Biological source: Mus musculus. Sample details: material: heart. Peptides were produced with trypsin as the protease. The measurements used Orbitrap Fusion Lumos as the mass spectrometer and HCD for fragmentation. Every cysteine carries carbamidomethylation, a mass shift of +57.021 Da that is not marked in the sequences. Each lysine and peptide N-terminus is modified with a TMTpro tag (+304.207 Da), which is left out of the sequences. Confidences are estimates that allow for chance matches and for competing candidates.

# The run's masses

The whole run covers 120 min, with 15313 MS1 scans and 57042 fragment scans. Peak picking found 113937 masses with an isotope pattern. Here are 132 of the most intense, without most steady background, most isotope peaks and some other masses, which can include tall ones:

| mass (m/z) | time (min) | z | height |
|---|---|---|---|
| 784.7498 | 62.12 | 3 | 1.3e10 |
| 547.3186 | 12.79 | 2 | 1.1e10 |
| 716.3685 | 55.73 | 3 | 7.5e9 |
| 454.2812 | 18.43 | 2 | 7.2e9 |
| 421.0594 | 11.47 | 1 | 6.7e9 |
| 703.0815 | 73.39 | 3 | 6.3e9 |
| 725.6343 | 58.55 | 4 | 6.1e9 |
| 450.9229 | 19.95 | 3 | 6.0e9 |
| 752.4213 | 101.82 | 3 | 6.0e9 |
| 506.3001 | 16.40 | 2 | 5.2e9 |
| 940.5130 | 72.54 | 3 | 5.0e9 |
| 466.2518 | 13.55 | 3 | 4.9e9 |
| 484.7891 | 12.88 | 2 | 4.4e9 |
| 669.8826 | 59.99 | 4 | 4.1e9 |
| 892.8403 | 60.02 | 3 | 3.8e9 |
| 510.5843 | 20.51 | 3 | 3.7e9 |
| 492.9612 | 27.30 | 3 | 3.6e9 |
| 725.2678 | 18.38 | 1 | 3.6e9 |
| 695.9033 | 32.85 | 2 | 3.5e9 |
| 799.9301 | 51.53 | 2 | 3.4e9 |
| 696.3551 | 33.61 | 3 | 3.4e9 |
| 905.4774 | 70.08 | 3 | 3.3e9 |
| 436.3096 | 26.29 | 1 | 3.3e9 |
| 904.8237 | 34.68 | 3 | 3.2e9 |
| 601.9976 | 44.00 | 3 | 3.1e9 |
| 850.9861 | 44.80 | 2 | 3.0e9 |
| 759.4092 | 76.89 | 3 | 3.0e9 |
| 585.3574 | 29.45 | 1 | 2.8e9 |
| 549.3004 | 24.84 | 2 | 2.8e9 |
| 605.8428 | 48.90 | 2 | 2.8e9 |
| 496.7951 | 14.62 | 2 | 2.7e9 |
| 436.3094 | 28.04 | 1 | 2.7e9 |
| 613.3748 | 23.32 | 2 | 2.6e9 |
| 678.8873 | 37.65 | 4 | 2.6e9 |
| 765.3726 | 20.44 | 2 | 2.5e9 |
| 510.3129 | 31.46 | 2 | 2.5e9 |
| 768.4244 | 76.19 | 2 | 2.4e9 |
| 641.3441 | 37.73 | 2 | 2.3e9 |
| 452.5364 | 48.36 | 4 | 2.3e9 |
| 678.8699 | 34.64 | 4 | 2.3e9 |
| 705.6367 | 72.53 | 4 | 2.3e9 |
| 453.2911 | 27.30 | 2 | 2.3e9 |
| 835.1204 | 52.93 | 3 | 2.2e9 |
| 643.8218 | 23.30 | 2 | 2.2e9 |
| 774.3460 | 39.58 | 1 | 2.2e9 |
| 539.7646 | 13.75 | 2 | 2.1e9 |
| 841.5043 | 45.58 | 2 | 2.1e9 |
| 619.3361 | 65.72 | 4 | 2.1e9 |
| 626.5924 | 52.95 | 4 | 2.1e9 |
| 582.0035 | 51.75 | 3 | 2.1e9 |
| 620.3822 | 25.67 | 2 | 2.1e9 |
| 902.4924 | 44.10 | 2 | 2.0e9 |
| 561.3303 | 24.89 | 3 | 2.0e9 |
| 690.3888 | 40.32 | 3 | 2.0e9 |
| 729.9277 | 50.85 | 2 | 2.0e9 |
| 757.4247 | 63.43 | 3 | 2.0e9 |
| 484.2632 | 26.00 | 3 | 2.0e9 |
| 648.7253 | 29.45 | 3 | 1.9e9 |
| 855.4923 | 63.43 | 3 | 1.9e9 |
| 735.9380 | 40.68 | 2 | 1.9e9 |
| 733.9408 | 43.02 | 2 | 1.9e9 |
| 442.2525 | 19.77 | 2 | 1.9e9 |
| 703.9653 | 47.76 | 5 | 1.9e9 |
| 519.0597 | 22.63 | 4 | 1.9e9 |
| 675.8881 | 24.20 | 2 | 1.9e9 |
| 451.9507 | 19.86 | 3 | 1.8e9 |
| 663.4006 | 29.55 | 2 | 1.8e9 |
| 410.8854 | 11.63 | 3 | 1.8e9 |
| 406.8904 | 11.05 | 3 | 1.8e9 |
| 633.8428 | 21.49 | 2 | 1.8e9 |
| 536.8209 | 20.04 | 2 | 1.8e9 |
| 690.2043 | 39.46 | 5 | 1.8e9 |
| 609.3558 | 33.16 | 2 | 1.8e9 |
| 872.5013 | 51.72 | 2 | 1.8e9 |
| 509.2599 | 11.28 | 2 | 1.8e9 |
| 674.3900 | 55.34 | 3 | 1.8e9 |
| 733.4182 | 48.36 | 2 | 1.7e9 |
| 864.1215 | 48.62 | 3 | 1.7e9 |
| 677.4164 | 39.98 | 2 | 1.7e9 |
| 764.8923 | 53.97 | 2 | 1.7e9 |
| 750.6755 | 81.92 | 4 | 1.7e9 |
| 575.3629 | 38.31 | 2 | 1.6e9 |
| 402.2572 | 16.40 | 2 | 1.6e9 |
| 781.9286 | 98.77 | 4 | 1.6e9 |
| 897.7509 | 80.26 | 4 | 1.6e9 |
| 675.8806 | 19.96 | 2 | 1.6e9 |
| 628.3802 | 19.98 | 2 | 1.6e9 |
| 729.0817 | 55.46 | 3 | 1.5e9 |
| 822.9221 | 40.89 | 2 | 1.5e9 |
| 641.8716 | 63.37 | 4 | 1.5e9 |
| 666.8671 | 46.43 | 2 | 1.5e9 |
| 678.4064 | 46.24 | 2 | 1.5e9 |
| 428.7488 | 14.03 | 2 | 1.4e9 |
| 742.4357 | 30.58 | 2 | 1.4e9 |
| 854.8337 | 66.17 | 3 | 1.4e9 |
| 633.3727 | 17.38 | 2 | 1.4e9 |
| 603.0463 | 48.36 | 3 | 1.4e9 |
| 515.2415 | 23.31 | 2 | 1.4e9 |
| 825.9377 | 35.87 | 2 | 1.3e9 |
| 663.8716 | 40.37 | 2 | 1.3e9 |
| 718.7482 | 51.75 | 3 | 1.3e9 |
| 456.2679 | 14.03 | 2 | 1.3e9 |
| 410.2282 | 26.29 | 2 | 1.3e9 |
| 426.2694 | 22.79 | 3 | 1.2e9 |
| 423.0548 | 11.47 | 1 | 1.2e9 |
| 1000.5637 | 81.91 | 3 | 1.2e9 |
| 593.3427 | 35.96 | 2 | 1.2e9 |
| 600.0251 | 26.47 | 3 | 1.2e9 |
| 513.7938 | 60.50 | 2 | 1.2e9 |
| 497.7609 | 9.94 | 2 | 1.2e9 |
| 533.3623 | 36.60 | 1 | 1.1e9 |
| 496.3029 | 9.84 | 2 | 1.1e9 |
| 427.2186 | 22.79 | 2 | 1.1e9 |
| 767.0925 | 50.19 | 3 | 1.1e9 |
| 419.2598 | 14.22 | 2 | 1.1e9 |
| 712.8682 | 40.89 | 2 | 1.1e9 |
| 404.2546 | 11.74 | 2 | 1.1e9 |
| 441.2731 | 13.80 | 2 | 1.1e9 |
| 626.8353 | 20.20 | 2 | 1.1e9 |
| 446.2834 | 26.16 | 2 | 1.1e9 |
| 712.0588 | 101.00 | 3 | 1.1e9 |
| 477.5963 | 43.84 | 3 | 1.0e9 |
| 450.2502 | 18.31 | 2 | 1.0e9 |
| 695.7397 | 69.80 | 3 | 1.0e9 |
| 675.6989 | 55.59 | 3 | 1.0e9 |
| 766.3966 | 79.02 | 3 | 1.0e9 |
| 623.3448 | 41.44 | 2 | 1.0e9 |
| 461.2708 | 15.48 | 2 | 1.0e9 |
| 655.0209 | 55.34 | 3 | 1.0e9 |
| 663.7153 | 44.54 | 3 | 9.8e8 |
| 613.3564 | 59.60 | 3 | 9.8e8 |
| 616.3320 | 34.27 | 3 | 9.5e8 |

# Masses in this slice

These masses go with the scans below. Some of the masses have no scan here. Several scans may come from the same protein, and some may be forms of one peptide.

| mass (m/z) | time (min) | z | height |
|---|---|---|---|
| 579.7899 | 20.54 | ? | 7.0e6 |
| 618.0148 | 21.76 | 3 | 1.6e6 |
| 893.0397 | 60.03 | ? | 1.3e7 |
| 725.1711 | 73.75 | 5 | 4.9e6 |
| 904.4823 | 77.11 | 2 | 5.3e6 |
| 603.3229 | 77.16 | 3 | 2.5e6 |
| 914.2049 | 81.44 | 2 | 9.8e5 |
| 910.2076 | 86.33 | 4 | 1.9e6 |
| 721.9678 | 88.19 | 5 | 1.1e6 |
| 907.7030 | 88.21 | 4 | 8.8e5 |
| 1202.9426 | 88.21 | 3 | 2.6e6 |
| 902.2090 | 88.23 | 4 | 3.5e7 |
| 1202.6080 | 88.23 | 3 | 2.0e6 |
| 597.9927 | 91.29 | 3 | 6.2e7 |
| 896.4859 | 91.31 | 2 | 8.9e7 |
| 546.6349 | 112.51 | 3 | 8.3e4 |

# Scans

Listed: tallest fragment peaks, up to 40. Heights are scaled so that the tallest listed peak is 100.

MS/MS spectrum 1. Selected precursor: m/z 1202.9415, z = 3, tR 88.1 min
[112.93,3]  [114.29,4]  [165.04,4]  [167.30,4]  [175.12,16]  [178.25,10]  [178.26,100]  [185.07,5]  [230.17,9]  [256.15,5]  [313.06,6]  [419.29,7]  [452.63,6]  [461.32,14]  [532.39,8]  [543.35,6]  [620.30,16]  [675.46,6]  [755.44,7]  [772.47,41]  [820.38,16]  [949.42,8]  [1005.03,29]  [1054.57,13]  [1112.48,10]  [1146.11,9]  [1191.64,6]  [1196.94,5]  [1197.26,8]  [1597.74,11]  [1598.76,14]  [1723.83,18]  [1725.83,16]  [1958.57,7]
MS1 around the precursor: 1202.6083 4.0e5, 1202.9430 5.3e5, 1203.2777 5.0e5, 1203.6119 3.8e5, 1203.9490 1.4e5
ID: RVPDITECKEGDVLCIYEAEMQWR via the M+1 peak (90%)
Fragment ions: y1 175.12 | y4 620.30 | y6 820.38 | y7 949.42 | y8 1112.48 | y12 1597.74 | b1 461.32 | b4 772.47 | b12^2+ 1005.03 | b13^2+ 1054.57 | b2-17 543.35 | b4-17 755.44 | a2 532.39 | precursor-17^3+ 1196.94

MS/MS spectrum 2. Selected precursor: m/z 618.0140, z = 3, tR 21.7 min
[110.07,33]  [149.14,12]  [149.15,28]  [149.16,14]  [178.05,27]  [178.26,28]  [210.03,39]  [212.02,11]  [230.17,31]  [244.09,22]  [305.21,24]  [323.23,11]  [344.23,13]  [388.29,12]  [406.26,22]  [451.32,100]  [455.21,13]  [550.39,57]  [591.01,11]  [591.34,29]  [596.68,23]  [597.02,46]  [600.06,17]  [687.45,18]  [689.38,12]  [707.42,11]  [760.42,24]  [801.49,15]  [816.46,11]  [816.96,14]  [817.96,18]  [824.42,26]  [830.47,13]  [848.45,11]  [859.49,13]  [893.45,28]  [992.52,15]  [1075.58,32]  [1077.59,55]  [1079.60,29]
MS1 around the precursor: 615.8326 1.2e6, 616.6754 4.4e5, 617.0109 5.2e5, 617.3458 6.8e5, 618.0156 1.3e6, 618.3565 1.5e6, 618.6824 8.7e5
ID: TM[Oxidation]AEAVQNHVK (99%)
Fragment ions: y1 451.32 | y2 550.39 | y3 687.45 | y3^2+ 344.23 | y4 801.49 | b1 406.26 | b5 824.42 | b4-64 689.38 | b5-64 760.42 | b6-64 859.49 | precursor-64^3+ 596.68 | imm. H 110.07 | whole tag 305.21 | precursor-64^3+ isotope 597.02

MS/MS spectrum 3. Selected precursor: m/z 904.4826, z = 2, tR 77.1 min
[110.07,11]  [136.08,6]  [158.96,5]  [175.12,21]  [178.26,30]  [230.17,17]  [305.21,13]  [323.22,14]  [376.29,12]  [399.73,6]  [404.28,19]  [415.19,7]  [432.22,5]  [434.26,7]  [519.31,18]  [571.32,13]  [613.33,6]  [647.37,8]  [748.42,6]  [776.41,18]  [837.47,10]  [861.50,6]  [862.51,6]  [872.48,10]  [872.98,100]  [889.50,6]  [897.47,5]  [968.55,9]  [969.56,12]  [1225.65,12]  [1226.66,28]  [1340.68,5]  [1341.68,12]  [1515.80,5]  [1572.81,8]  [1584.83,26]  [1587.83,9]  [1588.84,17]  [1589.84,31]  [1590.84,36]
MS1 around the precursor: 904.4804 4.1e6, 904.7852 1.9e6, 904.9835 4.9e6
ID: VDQEIM[Oxidation]NIIQER (99%)
Fragment ions: y1 175.12 | y3 432.22 | b1 404.28 | b2 519.31 | b3 647.37 | b4 776.41 | b5 889.50 | y3-17 415.19 | y8-64 968.55 | y10-64 1225.65 | y11-64 1340.68 | b5-17 872.48 | a1 376.29 | a4 748.42 | a5 861.50 | whole tag 305.21 | a5 isotope 862.51

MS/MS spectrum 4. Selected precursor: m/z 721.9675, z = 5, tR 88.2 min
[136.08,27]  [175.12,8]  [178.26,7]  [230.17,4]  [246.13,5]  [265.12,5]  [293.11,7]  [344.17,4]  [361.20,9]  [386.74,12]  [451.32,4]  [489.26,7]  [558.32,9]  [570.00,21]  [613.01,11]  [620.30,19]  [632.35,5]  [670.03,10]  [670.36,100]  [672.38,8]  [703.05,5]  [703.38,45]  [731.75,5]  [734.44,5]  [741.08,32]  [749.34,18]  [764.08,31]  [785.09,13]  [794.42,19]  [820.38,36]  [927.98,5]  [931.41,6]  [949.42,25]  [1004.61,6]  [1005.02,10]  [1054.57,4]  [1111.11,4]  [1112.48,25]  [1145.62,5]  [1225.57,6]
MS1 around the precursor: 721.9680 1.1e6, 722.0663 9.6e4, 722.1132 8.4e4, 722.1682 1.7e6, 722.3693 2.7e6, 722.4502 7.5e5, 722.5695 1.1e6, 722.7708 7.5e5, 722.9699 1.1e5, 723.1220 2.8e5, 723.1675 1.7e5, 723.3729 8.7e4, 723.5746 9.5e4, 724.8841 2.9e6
ID: RVPDITECKEGDVLCIYEAEMQWR (99%)
Fragment ions: y1 175.12 | y2 361.20 | y3 489.26 | y4 620.30 | y5 749.34 | y6 820.38 | y7 949.42 | y8 1112.48 | y9 1225.57 | b4^2+ 386.74 | b7^2+ 558.32 | b9^3+ 570.00 | b10^3+ 613.01 | b12^3+ 670.36 | b13^2+ 1054.57 | b13^3+ 703.38 | b14^2+ 1111.11 | b14^3+ 741.08 | b15^3+ 794.42 | y2-17 344.17 | y7-18 931.41 | internal-YE-28 265.12 | internal-YE 293.11 | imm. Y 136.08

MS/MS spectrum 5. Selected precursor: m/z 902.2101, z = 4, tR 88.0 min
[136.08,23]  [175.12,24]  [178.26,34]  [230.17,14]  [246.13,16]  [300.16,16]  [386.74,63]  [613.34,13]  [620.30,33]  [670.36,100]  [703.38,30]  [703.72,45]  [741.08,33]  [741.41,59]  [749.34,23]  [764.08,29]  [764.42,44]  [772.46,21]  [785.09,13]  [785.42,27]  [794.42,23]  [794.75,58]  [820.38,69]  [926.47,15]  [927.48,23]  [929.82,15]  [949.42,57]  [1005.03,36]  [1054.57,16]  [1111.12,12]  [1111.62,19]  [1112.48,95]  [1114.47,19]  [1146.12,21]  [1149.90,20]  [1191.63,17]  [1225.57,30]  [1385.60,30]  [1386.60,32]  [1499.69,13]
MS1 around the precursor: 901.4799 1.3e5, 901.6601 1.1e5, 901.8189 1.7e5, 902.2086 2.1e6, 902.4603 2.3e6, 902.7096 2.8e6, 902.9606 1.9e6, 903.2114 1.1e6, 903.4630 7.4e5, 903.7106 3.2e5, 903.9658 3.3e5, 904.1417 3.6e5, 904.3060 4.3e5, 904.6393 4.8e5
The same neutral mass as scan 4, at another charge and at about the same time. Recurring here: that scan's b15^3+, y1, y4, y5, y6, y7, y8 and y9.
ID: RVPDITECKEGDVLCIYEAEMQWR (90%)
Fragment ions: y1 175.12 | y4 620.30 | y5 749.34 | y6 820.38 | y7 949.42 | y8 1112.48 | y9 1225.57 | y10 1385.60 | b4 772.46 | b4^2+ 386.74 | b12^2+ 1005.03 | b12^3+ 670.36 | b13^2+ 1054.57 | b13^3+ 703.38 | b14^2+ 1111.12 | b14^3+ 741.08 | b15^3+ 794.42 | imm. Y 136.08 | b13^3+ isotope 703.72 | b14^3+ isotope 741.41 | b15^3+ isotope 794.75 | b14^2+ isotope 1111.62 | y10 isotope 1386.60

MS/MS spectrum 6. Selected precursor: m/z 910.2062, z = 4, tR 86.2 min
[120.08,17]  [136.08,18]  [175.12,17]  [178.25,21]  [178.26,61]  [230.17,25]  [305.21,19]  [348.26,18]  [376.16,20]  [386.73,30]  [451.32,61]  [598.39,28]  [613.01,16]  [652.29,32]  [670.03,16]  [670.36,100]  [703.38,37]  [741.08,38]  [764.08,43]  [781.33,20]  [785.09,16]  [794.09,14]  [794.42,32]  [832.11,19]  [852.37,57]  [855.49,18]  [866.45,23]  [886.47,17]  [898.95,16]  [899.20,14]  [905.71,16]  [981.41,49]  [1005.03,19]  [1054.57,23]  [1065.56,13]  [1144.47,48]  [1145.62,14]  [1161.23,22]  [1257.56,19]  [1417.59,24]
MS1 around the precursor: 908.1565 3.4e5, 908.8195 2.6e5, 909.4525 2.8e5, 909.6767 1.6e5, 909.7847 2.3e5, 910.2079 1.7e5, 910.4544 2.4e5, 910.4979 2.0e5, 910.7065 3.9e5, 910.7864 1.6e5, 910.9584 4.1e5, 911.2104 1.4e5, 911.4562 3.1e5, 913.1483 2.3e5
Relative to scan 5, this peptide measures about 31.98 Da heavier. Shared peaks include that scan's b4^2+, b12^2+, b12^3+, b13^2+, b13^3+, b14^3+, b15^3+ and y1. Moved by the same mass: scan 5's y4 to 652.29, y5 to 781.33, y6 to 852.37, y7 to 981.41, y8 to 1144.47.
ID: RVPDITECKEGDVLCIYEAEMQW[Dioxidation]R (85%); else anything else (15%)
Fragment ions: y1 175.12 | y4 652.29 | y5 781.33 | y6 852.37 | y7 981.41 | y8 1144.47 | y9 1257.56 | y10 1417.59 | b4^2+ 386.73 | b10^3+ 613.01 | b12^2+ 1005.03 | b12^3+ 670.36 | b13^2+ 1054.57 | b13^3+ 703.38 | b14^3+ 741.08 | b15^3+ 794.42 | b16^3+ 832.11 | b17^3+ 886.47 | y2-17 376.16 | imm. Y 136.08 | whole tag 305.21

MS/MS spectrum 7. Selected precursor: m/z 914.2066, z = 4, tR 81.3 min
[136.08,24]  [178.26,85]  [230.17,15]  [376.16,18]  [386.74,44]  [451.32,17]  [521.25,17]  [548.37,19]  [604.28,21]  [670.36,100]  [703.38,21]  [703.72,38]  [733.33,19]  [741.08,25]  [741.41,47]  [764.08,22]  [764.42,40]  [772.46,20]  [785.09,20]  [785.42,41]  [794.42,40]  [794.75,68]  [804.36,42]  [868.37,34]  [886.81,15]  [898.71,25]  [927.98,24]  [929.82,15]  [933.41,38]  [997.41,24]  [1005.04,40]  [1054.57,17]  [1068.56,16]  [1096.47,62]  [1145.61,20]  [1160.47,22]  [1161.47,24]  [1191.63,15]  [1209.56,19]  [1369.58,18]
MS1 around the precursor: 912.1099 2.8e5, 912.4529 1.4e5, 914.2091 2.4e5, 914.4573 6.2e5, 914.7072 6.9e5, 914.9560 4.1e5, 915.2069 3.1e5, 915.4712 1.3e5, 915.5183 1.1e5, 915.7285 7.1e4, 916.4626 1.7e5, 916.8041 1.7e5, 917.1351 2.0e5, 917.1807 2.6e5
ID: RVPDITECKEGDVLCIYEAEM[Oxidation]QW[Dioxidation]R (40%); else anything else (60%)
Fragment ions: y3 521.25 | y6 868.37 | y7 997.41 | y8 1160.47 | b4 772.46 | b4^2+ 386.74 | b12^2+ 1005.04 | b12^3+ 670.36 | b13^2+ 1054.57 | b13^3+ 703.38 | b14^3+ 741.08 | b15^3+ 794.42 | y2-17 376.16 | y4-64 604.28 | y5-64 733.33 | y6-64 804.36 | y7-64 933.41 | y8-64 1096.47 | y9-64 1209.56 | y10-64 1369.58 | imm. Y 136.08 | b13^3+ isotope 703.72 | b14^3+ isotope 741.41 | b15^3+ isotope 794.75 | y8 isotope 1161.47

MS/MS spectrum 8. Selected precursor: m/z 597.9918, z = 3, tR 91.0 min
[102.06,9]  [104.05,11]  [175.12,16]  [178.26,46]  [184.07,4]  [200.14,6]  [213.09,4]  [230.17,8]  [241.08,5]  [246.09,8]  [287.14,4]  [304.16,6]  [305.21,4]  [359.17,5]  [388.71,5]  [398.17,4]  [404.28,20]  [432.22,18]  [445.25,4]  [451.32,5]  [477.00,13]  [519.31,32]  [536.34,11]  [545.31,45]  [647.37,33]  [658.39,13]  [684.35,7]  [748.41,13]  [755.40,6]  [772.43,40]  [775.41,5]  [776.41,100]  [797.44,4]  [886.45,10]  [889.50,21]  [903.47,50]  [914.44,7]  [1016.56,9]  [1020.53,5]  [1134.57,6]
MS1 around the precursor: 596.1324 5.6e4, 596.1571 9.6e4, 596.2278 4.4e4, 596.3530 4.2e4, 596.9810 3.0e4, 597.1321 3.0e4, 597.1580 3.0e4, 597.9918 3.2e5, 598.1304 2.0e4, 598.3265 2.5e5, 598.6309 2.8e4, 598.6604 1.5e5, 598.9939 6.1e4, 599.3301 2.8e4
Relative to scan 3, this peptide measures about 16.00 Da lighter. Recurring here: that scan's b1, b2, b3, b4, b5, y1 and y3.
ID: VDQEIMNIIQER (99%)
Fragment ions: y1 175.12 | y2 304.16 | y3 432.22 | y4 545.31 | y5 658.39 | y6 772.43 | y7 903.47 | y8 1016.56 | b1 404.28 | b2 519.31 | b3 647.37 | b4 776.41 | b5 889.50 | b6 1020.53 | b7 1134.57 | y2-17 287.14 | y6-17 755.40 | y7-17 886.45 | a4 748.41 | internal-MN 246.09 | internal-IMN 359.17 | imm. E 102.06 | imm. M 104.05 | whole tag 305.21

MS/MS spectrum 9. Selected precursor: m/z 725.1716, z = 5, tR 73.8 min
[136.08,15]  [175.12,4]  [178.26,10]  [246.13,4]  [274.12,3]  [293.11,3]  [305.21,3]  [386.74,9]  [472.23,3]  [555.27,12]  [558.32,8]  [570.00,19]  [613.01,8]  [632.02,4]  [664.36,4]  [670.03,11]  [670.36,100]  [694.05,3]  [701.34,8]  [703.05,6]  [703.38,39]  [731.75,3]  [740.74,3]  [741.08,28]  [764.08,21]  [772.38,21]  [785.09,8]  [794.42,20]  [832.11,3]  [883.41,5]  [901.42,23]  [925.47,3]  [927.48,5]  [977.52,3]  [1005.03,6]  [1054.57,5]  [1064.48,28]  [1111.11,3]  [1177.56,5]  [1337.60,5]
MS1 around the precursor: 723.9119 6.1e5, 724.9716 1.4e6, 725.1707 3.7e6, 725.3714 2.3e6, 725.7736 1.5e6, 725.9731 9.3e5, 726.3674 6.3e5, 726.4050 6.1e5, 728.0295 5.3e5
Compared with scan 5, the neutral mass is about 16.01 Da heavier. Shared peaks include scan 5's b12^2+, b12^3+, b13^2+, b13^3+, b14^2+, b14^3+, b15^3+ and y1.
ID: RVPDITECKEGDVLCIYEAEM[Oxidation]QWR (90%)
Fragment ions: y1 175.12 | b4^2+ 386.74 | b7^2+ 558.32 | b9^3+ 570.00 | b10^3+ 613.01 | b11^3+ 632.02 | b12^2+ 1005.03 | b12^3+ 670.36 | b13^2+ 1054.57 | b13^3+ 703.38 | b14^2+ 1111.11 | b14^3+ 741.08 | b15^3+ 794.42 | b16^3+ 832.11 | y3-17 472.23 | y5-64 701.34 | y6-64 772.38 | y7-64 901.42 | y8-64 1064.48 | y9-64 1177.56 | y10-64 1337.60 | internal-LC-28 246.13 | internal-LC 274.12 | internal-YE 293.11 | imm. Y 136.08 | whole tag 305.21

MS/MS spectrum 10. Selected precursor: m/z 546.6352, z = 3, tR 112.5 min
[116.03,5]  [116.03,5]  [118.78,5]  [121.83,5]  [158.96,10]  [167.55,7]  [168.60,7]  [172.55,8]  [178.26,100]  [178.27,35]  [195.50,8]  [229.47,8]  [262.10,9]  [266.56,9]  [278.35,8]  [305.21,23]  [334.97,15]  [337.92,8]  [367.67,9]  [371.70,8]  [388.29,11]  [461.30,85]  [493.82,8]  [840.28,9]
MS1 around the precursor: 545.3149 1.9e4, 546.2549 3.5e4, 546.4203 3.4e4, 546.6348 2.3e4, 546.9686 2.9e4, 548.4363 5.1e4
ID: unknown

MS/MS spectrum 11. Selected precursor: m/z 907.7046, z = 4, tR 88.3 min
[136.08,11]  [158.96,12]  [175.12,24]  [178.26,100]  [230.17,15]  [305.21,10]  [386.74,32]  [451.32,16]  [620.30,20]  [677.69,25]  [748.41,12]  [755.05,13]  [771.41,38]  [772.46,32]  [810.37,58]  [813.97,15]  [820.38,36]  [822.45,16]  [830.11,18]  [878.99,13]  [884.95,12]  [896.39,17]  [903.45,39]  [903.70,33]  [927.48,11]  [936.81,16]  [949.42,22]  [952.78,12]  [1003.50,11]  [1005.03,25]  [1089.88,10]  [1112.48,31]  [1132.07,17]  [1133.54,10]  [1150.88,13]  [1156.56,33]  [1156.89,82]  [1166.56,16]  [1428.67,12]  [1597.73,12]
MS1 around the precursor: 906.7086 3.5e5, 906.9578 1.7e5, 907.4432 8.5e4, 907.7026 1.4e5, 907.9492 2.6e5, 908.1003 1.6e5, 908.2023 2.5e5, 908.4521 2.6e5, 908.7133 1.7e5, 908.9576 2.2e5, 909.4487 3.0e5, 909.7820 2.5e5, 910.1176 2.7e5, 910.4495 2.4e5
ID: RVPDITECKEGDVLCIYEAEMQWR and a sodium ion in place of a proton (+21.982 Da), position not fixed by the fragments (40%); else anything else (60%)
Fragment ions: y1 175.12 | y4 620.30 | y6 820.38 | y7 949.42 | y8 1112.48 | y14^2+ 896.39 | y20^2+ 1428.67 | y20^3+ 952.78 | b4 772.46 | b4^2+ 386.74 | b12^3+ 677.69 | b14^3+ 748.41 | b18^3+ 936.81 | b20^3+ 1003.50 | b22^3+ 1089.88 | precursor-17^4+ 903.45 | imm. Y 136.08 | whole tag 305.21 | precursor-17^4+ isotope 903.70

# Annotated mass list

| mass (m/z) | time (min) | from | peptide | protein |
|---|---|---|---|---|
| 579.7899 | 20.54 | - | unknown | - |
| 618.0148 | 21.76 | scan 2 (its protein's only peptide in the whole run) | TM[Oxidation]AEAVQNHVK | Txnrd2 (rests on one peptide) |
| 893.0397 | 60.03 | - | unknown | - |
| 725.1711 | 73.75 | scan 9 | RVPDITECKEGDVLCIYEAEM[Oxidation]QWR | Ndufb10 |
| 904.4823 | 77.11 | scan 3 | VDQEIM[Oxidation]NIIQER | Ndufb10 |
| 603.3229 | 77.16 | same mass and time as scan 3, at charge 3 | VDQEIM[Oxidation]NIIQER | Ndufb10 |
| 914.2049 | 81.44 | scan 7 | RVPDITECKEGDVLCIYEAEM[Oxidation]QW[Dioxidation]R (only a guess) | Ndufb10, if the peptide is right |
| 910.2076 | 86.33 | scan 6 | RVPDITECKEGDVLCIYEAEMQW[Dioxidation]R | Ndufb10 |
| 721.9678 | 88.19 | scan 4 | RVPDITECKEGDVLCIYEAEMQWR | Ndufb10 |
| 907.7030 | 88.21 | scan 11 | RVPDITECKEGDVLCIYEAEMQWR with a sodium ion in place of a proton (+21.982 Da) (unlocalised) (only a guess) | Ndufb10, if the peptide is right |
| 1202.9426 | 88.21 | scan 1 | RVPDITECKEGDVLCIYEAEMQWR via the M+1 peak | Ndufb10 |
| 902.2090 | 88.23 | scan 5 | RVPDITECKEGDVLCIYEAEMQWR | Ndufb10 |
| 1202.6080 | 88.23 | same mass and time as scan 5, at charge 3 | RVPDITECKEGDVLCIYEAEMQWR | Ndufb10 |
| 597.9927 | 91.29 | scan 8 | VDQEIMNIIQER | Ndufb10 |
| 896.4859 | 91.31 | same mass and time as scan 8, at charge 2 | VDQEIMNIIQER | Ndufb10 |
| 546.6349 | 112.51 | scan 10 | unknown | - |

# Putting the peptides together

- Scans 1, 3, 4, 5, 6, 8 and 9: 2 peptides of NADH dehydrogenase [ubiquinone] 1 beta subcomplex subunit 10 (Ndufb10, Q9DCS9). These scans cover residues 70-93 and 98-109 of its 176 residues. Scans 7 and 11 may belong here too.